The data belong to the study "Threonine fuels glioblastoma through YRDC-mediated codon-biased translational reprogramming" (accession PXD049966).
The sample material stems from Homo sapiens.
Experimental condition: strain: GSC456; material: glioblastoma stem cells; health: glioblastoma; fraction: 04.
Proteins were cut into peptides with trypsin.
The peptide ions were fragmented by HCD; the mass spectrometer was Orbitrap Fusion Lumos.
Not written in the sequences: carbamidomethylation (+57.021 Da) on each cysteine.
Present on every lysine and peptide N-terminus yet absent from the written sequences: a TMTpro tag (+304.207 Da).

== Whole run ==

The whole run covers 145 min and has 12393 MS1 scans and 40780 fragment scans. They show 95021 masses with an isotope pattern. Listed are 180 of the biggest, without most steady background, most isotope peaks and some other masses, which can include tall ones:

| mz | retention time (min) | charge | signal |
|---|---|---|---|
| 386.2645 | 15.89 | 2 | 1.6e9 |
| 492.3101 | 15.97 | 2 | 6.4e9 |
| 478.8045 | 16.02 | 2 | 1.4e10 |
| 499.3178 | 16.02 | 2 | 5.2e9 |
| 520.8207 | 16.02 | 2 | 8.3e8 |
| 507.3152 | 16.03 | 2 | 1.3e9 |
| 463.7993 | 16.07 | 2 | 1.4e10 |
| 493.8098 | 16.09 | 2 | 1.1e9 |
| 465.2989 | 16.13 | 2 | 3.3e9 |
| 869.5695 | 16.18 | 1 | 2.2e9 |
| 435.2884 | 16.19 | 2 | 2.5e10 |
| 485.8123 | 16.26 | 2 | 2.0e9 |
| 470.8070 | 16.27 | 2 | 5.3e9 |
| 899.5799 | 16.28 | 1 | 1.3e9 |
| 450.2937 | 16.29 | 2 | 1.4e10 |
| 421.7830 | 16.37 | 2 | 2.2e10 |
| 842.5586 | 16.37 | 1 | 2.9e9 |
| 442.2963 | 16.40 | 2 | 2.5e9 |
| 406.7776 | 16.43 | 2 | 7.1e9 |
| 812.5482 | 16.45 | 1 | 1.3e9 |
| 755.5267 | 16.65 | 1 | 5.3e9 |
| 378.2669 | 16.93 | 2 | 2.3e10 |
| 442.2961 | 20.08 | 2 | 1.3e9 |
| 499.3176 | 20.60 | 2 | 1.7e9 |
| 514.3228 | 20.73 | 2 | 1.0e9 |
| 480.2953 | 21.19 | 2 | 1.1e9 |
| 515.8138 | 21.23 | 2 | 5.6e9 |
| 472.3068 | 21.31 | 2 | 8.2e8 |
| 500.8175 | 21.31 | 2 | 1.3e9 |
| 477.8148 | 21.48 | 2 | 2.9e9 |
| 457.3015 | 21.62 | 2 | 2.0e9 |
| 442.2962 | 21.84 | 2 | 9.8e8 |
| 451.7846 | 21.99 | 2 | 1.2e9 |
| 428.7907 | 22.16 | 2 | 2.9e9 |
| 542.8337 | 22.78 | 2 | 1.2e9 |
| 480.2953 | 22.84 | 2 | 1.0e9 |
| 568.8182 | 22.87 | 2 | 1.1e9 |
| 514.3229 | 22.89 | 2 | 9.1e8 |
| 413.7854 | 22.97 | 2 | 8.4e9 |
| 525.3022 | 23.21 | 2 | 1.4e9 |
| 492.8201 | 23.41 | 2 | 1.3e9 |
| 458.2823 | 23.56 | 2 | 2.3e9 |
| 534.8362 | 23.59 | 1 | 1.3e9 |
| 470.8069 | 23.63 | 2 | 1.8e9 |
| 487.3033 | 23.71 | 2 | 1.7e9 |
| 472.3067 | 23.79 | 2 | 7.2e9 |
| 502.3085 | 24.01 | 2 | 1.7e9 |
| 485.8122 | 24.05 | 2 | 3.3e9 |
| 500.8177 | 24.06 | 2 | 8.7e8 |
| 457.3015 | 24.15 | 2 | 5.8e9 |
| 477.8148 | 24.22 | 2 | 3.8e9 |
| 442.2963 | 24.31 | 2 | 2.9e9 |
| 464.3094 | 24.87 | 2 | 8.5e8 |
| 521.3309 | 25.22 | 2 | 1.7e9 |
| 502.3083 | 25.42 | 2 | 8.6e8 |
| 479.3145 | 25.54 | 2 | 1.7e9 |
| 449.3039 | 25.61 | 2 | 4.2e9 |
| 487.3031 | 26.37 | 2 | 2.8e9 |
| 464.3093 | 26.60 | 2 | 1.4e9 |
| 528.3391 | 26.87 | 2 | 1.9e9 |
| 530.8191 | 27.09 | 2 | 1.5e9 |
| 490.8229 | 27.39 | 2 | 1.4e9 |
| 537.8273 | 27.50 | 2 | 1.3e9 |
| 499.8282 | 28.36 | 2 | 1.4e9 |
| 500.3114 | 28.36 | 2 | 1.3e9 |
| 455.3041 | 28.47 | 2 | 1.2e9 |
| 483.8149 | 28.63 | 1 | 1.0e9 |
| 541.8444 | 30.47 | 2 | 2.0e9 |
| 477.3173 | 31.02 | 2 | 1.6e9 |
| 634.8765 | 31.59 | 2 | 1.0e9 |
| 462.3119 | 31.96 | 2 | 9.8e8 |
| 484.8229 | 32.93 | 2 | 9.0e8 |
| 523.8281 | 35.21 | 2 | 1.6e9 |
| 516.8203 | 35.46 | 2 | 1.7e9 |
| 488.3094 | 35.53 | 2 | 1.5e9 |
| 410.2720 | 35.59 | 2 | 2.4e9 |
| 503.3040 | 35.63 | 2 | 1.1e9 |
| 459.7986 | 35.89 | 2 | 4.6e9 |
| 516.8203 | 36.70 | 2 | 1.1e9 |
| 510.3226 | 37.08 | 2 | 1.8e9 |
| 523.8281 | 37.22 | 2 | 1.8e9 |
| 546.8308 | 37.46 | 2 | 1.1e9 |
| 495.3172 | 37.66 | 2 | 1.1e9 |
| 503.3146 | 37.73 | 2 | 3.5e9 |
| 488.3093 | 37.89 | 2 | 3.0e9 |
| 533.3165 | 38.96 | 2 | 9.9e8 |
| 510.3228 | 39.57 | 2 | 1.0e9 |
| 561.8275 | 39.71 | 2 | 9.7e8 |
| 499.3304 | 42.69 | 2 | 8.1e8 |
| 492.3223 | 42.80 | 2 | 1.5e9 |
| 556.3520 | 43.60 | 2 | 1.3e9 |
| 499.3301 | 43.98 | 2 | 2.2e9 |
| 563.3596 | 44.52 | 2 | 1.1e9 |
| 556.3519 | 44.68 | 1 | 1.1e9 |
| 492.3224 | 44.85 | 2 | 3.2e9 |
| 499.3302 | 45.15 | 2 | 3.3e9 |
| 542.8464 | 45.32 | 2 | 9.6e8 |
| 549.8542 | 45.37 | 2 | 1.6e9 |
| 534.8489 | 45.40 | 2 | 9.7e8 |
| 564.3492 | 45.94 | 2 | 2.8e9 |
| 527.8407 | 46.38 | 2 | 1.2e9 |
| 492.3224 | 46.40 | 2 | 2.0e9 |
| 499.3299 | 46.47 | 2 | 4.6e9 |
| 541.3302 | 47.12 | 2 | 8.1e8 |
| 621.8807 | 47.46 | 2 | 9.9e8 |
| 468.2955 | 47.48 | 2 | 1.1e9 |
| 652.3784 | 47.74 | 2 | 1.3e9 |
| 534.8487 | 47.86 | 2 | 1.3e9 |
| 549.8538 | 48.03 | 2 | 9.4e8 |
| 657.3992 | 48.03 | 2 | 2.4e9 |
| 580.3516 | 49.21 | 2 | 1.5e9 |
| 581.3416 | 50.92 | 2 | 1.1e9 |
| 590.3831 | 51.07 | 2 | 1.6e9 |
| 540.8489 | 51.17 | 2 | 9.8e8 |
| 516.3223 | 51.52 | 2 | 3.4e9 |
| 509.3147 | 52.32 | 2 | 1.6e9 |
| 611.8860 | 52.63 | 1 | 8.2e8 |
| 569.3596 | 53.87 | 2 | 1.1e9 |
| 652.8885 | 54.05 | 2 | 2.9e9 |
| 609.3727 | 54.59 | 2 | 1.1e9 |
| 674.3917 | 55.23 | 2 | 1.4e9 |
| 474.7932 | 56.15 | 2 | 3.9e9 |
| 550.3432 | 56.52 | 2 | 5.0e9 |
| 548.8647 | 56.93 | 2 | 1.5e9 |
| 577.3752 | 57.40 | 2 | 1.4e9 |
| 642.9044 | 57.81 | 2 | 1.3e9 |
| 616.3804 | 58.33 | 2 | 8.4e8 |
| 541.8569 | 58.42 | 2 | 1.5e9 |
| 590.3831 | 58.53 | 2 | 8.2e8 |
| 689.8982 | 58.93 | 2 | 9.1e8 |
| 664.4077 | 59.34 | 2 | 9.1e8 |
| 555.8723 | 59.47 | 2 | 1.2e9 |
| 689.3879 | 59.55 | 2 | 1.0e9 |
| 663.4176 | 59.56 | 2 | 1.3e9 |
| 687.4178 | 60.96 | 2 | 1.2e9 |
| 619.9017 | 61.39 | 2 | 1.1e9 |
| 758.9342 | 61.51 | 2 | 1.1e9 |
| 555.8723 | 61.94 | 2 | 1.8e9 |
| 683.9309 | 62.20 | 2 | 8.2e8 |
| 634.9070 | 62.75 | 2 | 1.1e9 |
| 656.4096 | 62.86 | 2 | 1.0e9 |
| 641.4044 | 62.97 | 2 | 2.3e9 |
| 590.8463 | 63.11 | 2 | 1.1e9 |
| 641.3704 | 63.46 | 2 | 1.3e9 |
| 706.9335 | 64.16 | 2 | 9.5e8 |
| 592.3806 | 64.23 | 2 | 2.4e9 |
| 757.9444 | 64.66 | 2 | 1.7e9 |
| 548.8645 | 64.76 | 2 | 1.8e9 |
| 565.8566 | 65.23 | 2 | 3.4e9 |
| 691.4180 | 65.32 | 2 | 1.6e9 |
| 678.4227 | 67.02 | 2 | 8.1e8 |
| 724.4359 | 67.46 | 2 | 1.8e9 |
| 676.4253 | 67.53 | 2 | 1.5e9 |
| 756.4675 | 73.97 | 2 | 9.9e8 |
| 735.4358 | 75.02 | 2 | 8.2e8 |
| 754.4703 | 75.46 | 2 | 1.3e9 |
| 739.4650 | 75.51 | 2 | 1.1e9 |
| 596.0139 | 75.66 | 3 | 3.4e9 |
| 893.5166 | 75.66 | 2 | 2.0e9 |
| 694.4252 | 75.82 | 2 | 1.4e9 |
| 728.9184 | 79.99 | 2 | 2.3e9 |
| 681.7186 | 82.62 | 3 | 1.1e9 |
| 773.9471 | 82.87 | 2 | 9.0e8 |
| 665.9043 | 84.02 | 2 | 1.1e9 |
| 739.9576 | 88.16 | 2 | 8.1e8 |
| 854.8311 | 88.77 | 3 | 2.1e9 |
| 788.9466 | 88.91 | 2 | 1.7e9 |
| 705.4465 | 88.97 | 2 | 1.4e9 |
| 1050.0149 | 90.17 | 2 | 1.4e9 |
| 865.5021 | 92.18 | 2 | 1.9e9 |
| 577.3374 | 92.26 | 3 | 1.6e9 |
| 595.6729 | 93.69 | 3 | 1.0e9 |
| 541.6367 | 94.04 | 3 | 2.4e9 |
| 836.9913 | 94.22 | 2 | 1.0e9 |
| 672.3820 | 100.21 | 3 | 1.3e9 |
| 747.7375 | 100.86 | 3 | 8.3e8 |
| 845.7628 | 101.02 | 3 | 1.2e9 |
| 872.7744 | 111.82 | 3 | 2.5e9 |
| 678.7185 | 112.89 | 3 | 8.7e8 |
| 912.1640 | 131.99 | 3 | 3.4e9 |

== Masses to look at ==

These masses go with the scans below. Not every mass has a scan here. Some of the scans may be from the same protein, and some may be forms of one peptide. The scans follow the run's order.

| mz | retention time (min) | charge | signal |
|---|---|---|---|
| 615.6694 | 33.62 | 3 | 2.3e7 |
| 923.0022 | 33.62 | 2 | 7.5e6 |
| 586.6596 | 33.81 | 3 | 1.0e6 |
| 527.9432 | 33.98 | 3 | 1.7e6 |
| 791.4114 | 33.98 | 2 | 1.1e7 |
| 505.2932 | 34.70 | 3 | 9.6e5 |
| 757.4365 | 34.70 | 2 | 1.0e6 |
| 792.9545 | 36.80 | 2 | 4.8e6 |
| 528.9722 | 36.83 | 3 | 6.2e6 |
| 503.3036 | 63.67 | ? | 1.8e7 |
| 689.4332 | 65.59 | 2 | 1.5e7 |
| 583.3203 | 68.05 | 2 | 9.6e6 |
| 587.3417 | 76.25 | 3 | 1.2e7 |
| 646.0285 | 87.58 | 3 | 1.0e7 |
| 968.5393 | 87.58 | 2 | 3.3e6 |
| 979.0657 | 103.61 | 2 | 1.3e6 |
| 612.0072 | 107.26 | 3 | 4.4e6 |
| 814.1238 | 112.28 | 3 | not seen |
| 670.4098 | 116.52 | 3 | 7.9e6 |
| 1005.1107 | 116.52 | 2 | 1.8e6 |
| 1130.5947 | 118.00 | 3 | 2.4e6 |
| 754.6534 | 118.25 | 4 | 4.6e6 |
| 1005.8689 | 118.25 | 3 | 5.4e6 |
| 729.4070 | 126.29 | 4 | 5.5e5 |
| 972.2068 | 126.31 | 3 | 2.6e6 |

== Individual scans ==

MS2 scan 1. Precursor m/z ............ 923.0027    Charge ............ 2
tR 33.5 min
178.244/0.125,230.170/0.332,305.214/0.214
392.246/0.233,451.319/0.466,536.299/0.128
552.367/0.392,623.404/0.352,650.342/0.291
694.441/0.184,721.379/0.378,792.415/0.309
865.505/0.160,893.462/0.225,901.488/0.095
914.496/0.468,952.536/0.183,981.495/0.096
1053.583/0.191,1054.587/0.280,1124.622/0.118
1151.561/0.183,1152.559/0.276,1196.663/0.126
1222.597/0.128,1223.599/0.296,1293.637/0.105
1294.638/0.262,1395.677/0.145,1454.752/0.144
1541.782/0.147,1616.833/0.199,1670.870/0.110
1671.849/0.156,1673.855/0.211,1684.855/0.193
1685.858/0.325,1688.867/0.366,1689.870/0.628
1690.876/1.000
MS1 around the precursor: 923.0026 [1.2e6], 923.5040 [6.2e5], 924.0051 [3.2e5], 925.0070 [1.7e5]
Ions assigned:
451.319 → y1
552.367 → y2
623.404 → y3
694.441 → y4
865.505 → y6
952.536 → y7
1053.583 → y8
1124.622 → y9
392.246 → b1
536.299 → b3
650.342 → b4
721.379 → b5
792.415 → b6
893.462 → b7
1151.561 → b10
1222.597 → b11
1293.637 → b12
305.214 → intact tag
Proposed peptide: SSGNAATSGNAATK
Confidence: 0.99
Source protein: Poly(A) polymerase alpha (PAPOLA, P51003)

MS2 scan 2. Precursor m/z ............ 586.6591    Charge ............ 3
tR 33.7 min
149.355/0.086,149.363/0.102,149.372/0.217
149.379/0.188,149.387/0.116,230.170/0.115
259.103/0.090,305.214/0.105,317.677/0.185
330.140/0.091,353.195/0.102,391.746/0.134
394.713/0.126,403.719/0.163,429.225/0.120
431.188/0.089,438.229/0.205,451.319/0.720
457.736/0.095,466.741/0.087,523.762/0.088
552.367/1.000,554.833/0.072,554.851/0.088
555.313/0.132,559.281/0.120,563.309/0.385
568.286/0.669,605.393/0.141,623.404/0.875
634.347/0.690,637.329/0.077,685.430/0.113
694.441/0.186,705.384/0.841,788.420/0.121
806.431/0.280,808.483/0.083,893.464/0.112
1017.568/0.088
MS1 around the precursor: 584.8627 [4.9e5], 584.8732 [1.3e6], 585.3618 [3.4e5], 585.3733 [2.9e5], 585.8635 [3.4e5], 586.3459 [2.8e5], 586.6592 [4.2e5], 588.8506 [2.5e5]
Relative to scan 1, this peptide measures about 87.04 Da lighter. Recurring here: that scan's y1, y2, y3 and y4. Shifted by that mass: scan 1's b4 to 563.309 (b3 here), b5 to 634.347 (b4 here), b6 to 705.384 (b5 here), b7 to 806.431 (b6 here).
Ions assigned:
451.319 → y1
552.367 → y2
623.404 → y3
694.441 → y4
808.483 → y5
563.309 → b3
634.347 → b4
705.384 → b5
806.431 → b6
893.464 → b7
605.393 → y3-H2O
788.420 → b6-H2O
259.103 → int SGN
330.140 → int SGNA
305.214 → intact tag
Proposed peptide: SGNAATSGNAATK
Confidence: 0.99
Source protein: Poly(A) polymerase alpha (PAPOLA, P51003)

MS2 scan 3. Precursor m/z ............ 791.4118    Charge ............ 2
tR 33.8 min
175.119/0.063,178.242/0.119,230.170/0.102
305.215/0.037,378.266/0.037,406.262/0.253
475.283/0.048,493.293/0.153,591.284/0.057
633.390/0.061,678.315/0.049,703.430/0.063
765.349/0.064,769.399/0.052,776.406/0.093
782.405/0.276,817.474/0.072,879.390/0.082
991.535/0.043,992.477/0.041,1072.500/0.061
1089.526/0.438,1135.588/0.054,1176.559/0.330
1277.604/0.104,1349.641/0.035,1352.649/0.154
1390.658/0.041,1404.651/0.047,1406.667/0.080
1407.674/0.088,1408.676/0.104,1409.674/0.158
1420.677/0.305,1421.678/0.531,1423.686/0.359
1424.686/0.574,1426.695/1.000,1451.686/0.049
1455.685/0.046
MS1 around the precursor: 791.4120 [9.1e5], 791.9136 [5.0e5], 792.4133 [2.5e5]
Ions assigned:
175.119 → y1
591.284 → y6
678.315 → y7
765.349 → y8
879.390 → y9
992.477 → y10
1089.526 → y11
1176.559 → y12
406.262 → b1
493.293 → b2
703.430 → b4
817.474 → b5
991.535 → b7
1135.588 → b9
1072.500 → y11-NH3
475.283 → b2-H2O
378.266 → a1
782.405 → precursor-H2O²⁺
305.215 → intact tag
Proposed peptide: TSPLNSSGSSQGR
Confidence: 0.99
Source protein: Poly(A) polymerase alpha (PAPOLA, P51003)

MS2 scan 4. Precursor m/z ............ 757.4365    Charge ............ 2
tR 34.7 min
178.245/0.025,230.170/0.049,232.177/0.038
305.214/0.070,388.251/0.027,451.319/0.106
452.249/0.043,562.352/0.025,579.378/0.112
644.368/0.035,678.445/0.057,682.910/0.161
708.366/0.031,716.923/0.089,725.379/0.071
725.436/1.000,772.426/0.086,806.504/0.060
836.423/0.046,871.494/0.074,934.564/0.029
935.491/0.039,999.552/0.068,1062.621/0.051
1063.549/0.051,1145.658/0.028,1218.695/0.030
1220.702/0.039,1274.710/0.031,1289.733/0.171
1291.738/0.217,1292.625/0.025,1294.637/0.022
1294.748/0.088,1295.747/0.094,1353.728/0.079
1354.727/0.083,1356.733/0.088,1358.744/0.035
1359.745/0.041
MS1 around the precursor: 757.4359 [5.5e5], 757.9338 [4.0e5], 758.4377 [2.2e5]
Ions assigned:
451.319 → y1
579.378 → y2
678.445 → y3
806.504 → y4
934.564 → y5
1062.621 → y6
452.249 → b1
708.366 → b3
836.423 → b4
935.491 → b5
1063.549 → b6
562.352 → y2-NH3
644.368 → b3-CH4SO
772.426 → b4-CH4SO
871.494 → b5-CH4SO
999.552 → b6-CH4SO
725.436 → precursor-CH4SO²⁺
305.214 → intact tag
Proposed peptide: M[+15.9949]QQQVQK
Confidence: 0.99
Source protein: Hsp70-binding protein 1 (HSPBP1, Q9NZL4)

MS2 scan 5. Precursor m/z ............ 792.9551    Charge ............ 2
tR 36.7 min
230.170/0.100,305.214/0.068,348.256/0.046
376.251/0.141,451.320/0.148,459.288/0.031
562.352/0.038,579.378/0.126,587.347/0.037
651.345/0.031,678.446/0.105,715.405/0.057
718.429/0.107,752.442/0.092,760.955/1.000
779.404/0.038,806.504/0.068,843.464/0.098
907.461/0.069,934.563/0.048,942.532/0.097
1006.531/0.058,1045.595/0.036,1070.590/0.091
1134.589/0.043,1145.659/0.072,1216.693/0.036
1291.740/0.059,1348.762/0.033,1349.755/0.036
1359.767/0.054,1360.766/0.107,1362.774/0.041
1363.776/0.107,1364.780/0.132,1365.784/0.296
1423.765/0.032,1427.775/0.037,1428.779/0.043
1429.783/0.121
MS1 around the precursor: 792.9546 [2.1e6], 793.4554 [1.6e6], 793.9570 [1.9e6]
Relative to scan 4, the neutral mass is about 71.04 Da heavier. Shared peaks include scan 4's y1, y2, y3, y4 and y5. Shifted by that mass: scan 4's b3 to 779.404 (b4 here), b4 to 907.461 (b5 here), b5 to 1006.531 (b6 here), b6 to 1134.589 (b7 here).
Ions assigned:
451.320 → y1
579.378 → y2
678.446 → y3
806.504 → y4
934.563 → y5
376.251 → b1
651.345 → b3
779.404 → b4
907.461 → b5
1006.531 → b6
1134.589 → b7
562.352 → y2-NH3
1045.595 → y6-NH3
1145.659 → y7-CH4SO
459.288 → b2-CH4SO
587.347 → b3-CH4SO
715.405 → b4-CH4SO
843.464 → b5-CH4SO
942.532 → b6-CH4SO
1070.590 → b7-CH4SO
348.256 → a1
760.955 → precursor-CH4SO²⁺
305.214 → intact tag
Proposed peptide: AM[+15.9949]QQQVQK
Confidence: 0.99
Source protein: Hsp70-binding protein 1 (HSPBP1, Q9NZL4)

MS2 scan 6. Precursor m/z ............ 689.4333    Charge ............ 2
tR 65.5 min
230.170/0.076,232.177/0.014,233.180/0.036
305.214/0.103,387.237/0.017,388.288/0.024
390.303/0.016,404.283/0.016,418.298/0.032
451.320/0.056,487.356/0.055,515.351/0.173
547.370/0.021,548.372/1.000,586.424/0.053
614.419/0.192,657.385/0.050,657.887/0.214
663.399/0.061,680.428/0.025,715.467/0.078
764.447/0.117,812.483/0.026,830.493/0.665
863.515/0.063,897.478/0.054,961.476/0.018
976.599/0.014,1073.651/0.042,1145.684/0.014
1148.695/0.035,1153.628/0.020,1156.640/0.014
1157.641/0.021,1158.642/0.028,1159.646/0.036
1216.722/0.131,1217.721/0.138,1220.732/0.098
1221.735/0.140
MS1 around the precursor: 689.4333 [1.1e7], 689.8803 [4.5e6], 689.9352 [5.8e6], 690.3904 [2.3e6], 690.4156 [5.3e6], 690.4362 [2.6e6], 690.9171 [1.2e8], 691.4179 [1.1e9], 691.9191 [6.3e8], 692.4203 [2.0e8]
Ions assigned:
451.320 → y1
548.372 → y2
663.399 → y3
764.447 → y4
863.515 → y5
976.599 → y6
515.351 → b2
614.419 → b3
715.467 → b4
830.493 → b5
812.483 → b5-H2O
487.356 → a2
586.424 → a3
680.428 → precursor-H2O²⁺
305.214 → intact tag
Proposed peptide: PLVTDPK
Confidence: 0.99
Source protein: Glycerol-3-phosphate dehydrogenase, mitochondrial (GPD2, P43304)

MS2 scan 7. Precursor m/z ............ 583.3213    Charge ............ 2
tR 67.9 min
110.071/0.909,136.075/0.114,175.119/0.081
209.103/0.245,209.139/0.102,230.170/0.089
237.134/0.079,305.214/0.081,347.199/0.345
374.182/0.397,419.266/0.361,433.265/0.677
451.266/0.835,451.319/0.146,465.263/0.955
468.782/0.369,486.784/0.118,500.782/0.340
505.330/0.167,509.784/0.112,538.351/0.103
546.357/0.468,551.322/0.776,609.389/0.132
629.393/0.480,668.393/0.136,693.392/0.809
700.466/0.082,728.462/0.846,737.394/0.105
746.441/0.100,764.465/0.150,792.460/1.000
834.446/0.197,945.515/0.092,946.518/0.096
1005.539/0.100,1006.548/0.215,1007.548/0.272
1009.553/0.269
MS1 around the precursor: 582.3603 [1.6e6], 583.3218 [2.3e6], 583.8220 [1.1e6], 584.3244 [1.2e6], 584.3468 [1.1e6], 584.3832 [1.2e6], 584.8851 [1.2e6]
Ions assigned:
374.182 → y3
546.357 → b2
693.392 → b3
792.460 → b4
465.263 → b5²⁺
500.782 → b6²⁺
629.393 → b3-CH4SO
728.462 → b4-CH4SO
764.465 → a4
551.322 → precursor-CH4SO²⁺
209.103 → int HA
209.139 → int VH-CO
237.134 → int VH
110.071 → imm H
305.214 → intact tag
Proposed peptide: QLM[+15.9949]VHAF
Confidence: 0.99
Source protein: Dual specificity mitogen-activated protein kinase kinase 1 (MAP2K1, Q02750)

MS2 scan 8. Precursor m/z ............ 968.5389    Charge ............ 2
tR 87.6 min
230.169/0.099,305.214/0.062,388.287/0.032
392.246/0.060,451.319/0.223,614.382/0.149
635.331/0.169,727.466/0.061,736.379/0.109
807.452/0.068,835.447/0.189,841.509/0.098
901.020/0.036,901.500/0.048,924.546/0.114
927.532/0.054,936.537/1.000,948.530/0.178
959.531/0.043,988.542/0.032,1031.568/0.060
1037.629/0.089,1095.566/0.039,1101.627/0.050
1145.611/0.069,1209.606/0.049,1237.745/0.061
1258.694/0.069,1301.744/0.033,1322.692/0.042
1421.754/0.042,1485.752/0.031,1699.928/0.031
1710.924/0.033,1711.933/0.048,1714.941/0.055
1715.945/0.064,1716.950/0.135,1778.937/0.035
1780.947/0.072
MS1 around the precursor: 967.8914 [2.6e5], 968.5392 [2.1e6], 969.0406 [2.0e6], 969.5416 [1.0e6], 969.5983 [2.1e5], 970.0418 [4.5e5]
Ions assigned:
451.319 → y1
614.382 → y2
727.466 → y3
841.509 → y4
988.542 → y5
1101.627 → y6
1301.744 → y8
392.246 → b1
635.331 → b3
736.379 → b4
835.447 → b5
948.530 → b6
1095.566 → b7
1209.606 → b8
1322.692 → b9
1485.752 → b10
924.546 → y5-CH4SO
1037.629 → y6-CH4SO
1237.745 → y8-CH4SO
1031.568 → b7-CH4SO
1145.611 → b8-CH4SO
1258.694 → b9-CH4SO
1421.754 → b10-CH4SO
807.452 → a5
936.537 → precursor-CH4SO²⁺
959.531 → precursor-H2O²⁺
305.214 → intact tag
Proposed peptide: SQDTVLM[+15.9949]NLYK
Confidence: 0.99
Source protein: Pre-rRNA-processing protein TSR1 homolog (TSR1, Q2NL82)

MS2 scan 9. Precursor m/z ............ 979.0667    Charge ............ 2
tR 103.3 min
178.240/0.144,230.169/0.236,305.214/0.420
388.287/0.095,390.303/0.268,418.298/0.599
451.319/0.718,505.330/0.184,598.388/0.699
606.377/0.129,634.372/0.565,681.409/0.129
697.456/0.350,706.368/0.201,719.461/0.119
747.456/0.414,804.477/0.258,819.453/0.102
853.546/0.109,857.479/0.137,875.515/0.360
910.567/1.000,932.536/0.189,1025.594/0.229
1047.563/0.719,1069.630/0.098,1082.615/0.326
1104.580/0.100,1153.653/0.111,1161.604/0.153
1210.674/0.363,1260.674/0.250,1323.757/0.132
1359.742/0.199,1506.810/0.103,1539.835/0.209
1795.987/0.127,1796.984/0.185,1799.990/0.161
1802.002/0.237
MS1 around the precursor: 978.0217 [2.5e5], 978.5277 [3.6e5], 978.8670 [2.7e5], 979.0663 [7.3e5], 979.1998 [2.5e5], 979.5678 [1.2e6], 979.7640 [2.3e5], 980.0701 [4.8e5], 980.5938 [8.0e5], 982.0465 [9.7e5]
Ions assigned:
451.319 → y1
598.388 → y2
697.456 → y3
853.546 → y5
910.567 → y6
1025.594 → y7
1082.615 → y8
1153.653 → y9
1210.674 → y10
1323.757 → y11
1539.835 → y13
418.298 → b1
505.330 → b2
634.372 → b3
747.456 → b4
804.477 → b5
875.515 → b6
932.536 → b7
1047.563 → b8
1104.580 → b9
1161.604 → b10
1260.674 → b11
1359.742 → b12
1506.810 → b13
390.303 → a1
606.377 → a3
719.461 → a4
305.214 → intact tag
Proposed peptide: ISELGAGN[+0.9840]GGVVFK
Confidence: 0.99
Source protein: Dual specificity mitogen-activated protein kinase kinase 1 (MAP2K1, Q02750)

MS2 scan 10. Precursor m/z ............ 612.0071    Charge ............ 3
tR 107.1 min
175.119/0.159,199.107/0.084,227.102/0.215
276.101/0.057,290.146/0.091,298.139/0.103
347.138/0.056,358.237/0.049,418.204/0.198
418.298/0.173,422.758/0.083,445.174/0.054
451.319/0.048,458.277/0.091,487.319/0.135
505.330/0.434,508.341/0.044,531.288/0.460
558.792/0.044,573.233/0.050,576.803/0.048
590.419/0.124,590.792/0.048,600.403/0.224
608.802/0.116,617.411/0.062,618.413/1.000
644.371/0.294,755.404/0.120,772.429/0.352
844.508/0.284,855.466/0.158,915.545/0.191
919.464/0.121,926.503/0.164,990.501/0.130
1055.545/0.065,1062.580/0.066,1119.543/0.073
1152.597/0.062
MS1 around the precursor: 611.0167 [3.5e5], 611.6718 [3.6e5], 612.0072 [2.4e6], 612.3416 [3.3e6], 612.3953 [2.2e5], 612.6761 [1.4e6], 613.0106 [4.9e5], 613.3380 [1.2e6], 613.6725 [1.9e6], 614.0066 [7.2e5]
Ions assigned:
175.119 → y1
290.146 → y2
418.204 → y3
531.288 → y4
644.371 → y5
772.429 → y6
919.464 → y7
990.501 → y8
1119.543 → y9
608.802 → y10²⁺
418.298 → b1
505.330 → b2
618.413 → b3
844.508 → b5
915.545 → b6
1062.580 → b7
755.404 → y6-NH3
855.466 → y7-CH4SO
926.503 → y8-CH4SO
1055.545 → y9-CH4SO
1152.597 → y10-CH4SO
576.803 → y10-CH4SO²⁺
487.319 → b2-H2O
600.403 → b3-H2O
590.419 → a3
199.107 → int PE-CO
227.102 → int PE
276.101 → int M[+15.9949]Q
298.139 → int PEA
347.138 → int AM[+15.9949]Q
445.174 → int PEAM[+15.9949]
573.233 → int PEAM[+15.9949]Q
Proposed peptide: ISLPEAM[+15.9949]QLLQDR
Confidence: 0.99
Source protein: Pre-rRNA-processing protein TSR1 homolog (TSR1, Q2NL82)

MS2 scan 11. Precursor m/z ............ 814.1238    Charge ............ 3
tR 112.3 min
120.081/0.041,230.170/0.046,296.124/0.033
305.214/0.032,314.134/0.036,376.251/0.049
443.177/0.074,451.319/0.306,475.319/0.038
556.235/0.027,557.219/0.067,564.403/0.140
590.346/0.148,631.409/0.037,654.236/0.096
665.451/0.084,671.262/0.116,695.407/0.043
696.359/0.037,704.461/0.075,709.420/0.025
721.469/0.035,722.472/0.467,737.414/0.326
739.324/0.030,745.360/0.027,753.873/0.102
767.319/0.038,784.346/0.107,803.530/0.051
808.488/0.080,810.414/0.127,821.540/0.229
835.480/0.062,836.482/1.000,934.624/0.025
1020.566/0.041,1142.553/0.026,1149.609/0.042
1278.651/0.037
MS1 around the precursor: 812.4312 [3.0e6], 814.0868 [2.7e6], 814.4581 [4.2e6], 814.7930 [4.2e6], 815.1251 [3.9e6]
Ions assigned:
451.319 → y1
564.403 → y2
665.451 → y3
722.472 → y4
821.540 → y5
934.624 → y6
376.251 → b1
475.319 → b2
590.346 → b3
737.414 → b4
836.482 → b5
1020.566 → b7
1149.609 → b8
1278.651 → b9
704.461 → y4-H2O
803.530 → y5-H2O
709.420 → a4
808.488 → a5
296.124 → int PSE-H2O
314.134 → int PSE
443.177 → int PSEE
557.219 → int PSEEN
671.262 → int PSEENN
120.081 → imm F
305.214 → intact tag
Proposed peptide: AVDFVPSEENNLVGTLK
Confidence: 0.99
Source protein: Pre-rRNA-processing protein TSR1 homolog (TSR1, Q2NL82)

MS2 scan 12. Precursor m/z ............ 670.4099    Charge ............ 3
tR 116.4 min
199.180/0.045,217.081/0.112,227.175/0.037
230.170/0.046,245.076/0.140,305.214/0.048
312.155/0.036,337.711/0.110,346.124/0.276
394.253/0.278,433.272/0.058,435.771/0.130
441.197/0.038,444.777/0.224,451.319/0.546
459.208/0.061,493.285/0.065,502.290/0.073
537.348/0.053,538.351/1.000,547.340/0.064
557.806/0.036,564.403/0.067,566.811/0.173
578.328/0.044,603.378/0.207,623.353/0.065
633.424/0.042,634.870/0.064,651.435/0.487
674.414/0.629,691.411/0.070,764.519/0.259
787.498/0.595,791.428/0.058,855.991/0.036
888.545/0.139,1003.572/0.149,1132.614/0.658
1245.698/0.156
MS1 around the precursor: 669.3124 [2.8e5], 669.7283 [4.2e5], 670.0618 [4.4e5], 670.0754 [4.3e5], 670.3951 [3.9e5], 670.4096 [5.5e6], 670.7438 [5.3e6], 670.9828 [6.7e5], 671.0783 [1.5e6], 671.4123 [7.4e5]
Ions assigned:
451.319 → y1
538.351 → y2
651.435 → y3
764.519 → y4
433.272 → b1
603.378 → b3
674.414 → b4
787.498 → b5
888.545 → b6
1003.572 → b7
1132.614 → b8
1245.698 → b9
633.424 → y3-H2O
199.180 → int IL-CO
217.081 → int TD
227.175 → int IL
245.076 → int DE
346.124 → int TDE
459.208 → int ITDE
305.214 → intact tag
Proposed peptide: QGLAITDEILLSK
Confidence: 0.99
Source protein: Poly(A) polymerase alpha (PAPOLA, P51003)

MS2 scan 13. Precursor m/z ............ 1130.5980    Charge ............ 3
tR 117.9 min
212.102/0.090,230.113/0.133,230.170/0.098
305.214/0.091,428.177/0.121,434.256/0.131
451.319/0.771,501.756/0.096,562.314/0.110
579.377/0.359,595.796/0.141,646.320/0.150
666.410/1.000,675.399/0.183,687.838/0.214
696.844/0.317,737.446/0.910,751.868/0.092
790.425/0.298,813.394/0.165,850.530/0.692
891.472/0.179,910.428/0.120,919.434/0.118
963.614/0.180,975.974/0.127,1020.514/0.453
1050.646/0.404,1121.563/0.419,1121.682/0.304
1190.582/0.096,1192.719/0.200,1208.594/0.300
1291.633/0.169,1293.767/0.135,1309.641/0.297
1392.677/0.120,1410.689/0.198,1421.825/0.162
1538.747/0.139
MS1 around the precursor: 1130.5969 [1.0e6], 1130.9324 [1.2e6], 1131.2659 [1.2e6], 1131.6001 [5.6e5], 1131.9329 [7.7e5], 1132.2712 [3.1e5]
Ions assigned:
451.319 → y1
579.377 → y2
666.410 → y3
737.446 → y4
850.530 → y5
963.614 → y6
1050.646 → y7
1121.682 → y8
1192.719 → y9
1293.767 → y10
1421.825 → y11
434.256 → b1
562.314 → b2
675.399 → b3
790.425 → b4
891.472 → b5
1020.514 → b6
1121.563 → b7
1208.594 → b8
1309.641 → b9
1410.689 → b10
1538.747 → b11
1190.582 → b8-H2O
1291.633 → b9-H2O
1392.677 → b10-H2O
212.102 → int TQ-H2O
230.113 → int TQ
305.214 → intact tag
Proposed peptide: EQLDTETSTTQSETIQTAASLLASQK
Confidence: 0.99
Source protein: Poly(A) polymerase alpha (PAPOLA, P51003)

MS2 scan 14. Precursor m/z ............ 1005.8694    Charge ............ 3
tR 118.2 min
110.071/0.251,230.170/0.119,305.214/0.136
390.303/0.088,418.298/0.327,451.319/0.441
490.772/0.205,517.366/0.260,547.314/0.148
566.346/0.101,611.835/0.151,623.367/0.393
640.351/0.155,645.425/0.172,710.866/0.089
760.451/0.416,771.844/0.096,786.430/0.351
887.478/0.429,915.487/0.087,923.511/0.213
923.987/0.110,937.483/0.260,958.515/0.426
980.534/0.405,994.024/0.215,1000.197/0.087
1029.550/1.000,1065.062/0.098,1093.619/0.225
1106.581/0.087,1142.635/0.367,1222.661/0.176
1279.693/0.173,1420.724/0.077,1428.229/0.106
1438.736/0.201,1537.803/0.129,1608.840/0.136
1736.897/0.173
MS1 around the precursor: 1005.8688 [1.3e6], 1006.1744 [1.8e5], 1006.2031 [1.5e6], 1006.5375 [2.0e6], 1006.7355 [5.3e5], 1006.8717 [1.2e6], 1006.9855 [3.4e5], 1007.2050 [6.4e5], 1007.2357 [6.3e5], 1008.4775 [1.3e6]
Ions assigned:
451.319 → y1
566.346 → y2
623.367 → y3
786.430 → y4
887.478 → y5
958.515 → y6
1029.550 → y7
1142.635 → y8
1279.693 → y9
640.351 → y9²⁺
418.298 → b1
517.366 → b2
645.425 → b3
760.451 → b4
923.511 → b5
980.534 → b6
1093.619 → b7
1222.661 → b8
1438.736 → b10
1537.803 → b11
1608.840 → b12
1736.897 → b13
937.483 → b14²⁺
994.024 → b15²⁺
1065.062 → b17²⁺
1420.724 → b10-H2O
1106.581 → b18-H2O²⁺
390.303 → a1
1000.197 → precursor-NH3³⁺
110.071 → imm H
305.214 → intact tag
Proposed peptide: LVQDYGLESEVAQHLAATYGDK
Confidence: 0.99
Source protein: Glycerol-3-phosphate dehydrogenase, mitochondrial (GPD2, P43304)

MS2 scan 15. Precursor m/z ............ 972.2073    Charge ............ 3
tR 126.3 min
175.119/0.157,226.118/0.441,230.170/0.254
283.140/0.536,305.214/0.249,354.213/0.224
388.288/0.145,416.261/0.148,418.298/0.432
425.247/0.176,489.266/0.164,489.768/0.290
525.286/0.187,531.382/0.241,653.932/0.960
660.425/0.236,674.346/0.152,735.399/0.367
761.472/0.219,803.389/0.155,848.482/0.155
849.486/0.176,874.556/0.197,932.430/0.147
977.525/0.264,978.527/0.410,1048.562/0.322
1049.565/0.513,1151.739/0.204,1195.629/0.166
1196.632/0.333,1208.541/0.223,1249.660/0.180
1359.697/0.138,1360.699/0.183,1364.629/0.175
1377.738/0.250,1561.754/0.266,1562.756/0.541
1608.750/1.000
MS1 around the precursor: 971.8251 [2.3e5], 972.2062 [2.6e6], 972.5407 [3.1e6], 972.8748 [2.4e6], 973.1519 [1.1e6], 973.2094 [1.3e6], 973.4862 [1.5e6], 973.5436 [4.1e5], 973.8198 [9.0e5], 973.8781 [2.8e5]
Ions assigned:
175.119 → y1
416.261 → y3
674.346 → y5
803.389 → y6
932.430 → y7
1208.541 → y9
1364.629 → y11
1608.750 → y13
418.298 → b1
531.382 → b2
660.425 → b3
761.472 → b4
874.556 → b5
653.932 → b6²⁺
305.214 → intact tag
Proposed peptide: LIETLKPFGVFEEEEELQR
Confidence: 0.99
Source protein: Poly(A) polymerase alpha (PAPOLA, P51003)

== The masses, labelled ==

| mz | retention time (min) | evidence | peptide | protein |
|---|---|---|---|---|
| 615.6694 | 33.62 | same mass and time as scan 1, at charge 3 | SSGNAATSGNAATK | PAPOLA |
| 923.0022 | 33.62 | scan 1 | SSGNAATSGNAATK | PAPOLA |
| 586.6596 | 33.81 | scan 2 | SGNAATSGNAATK | PAPOLA |
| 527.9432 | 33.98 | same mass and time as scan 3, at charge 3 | TSPLNSSGSSQGR | PAPOLA |
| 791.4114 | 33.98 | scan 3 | TSPLNSSGSSQGR | PAPOLA |
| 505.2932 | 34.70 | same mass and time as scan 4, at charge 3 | M[+15.9949]QQQVQK | HSPBP1 |
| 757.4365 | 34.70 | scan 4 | M[+15.9949]QQQVQK | HSPBP1 |
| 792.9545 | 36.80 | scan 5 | AM[+15.9949]QQQVQK | HSPBP1 |
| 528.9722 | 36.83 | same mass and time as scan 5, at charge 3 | AM[+15.9949]QQQVQK | HSPBP1 |
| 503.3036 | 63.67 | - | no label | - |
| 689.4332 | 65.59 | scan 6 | PLVTDPK | GPD2 |
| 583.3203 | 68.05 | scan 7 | QLM[+15.9949]VHAF | MAP2K1 |
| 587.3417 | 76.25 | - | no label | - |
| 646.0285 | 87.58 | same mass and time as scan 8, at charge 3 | SQDTVLM[+15.9949]NLYK | TSR1 |
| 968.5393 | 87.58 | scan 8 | SQDTVLM[+15.9949]NLYK | TSR1 |
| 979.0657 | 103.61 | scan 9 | ISELGAGN[+0.9840]GGVVFK | MAP2K1 |
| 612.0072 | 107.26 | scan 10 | ISLPEAM[+15.9949]QLLQDR | TSR1 |
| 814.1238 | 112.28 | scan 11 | AVDFVPSEENNLVGTLK | TSR1 |
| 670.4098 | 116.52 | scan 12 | QGLAITDEILLSK | PAPOLA |
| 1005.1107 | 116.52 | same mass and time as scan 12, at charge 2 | QGLAITDEILLSK | PAPOLA |
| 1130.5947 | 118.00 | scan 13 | EQLDTETSTTQSETIQTAASLLASQK | PAPOLA |
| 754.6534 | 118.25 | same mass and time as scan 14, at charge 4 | LVQDYGLESEVAQHLAATYGDK | GPD2 |
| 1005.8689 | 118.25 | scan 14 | LVQDYGLESEVAQHLAATYGDK | GPD2 |
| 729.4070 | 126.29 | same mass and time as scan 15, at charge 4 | LIETLKPFGVFEEEEELQR | PAPOLA |
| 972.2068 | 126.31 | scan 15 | LIETLKPFGVFEEEEELQR | PAPOLA |

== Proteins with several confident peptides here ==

- Scans 1, 2, 3, 12, 13 and 15: 6 peptides of Poly(A) polymerase alpha (PAPOLA, P51003). These scans cover residues 42-60, 343-355, 544-556, 628-641 and 690-715 of its 745 residues.
- Scans 4 and 5: 2 peptides of Hsp70-binding protein 1 (HSPBP1, Q9NZL4). These scans cover residues 238-245 of its 359 residues.
- Scans 6 and 14: 2 peptides of Glycerol-3-phosphate dehydrogenase, mitochondrial (GPD2, P43304). These scans cover residues 403-409 and 483-504 of its 727 residues.
- Scans 7 and 9: 2 peptides of Dual specificity mitogen-activated protein kinase kinase 1 (MAP2K1, Q02750). These scans cover residues 71-84 and 354-360 of its 393 residues.
- Scans 8, 10 and 11: 3 peptides of Pre-rRNA-processing protein TSR1 homolog (TSR1, Q2NL82). These scans cover residues 94-106, 257-273 and 761-771 of its 804 residues.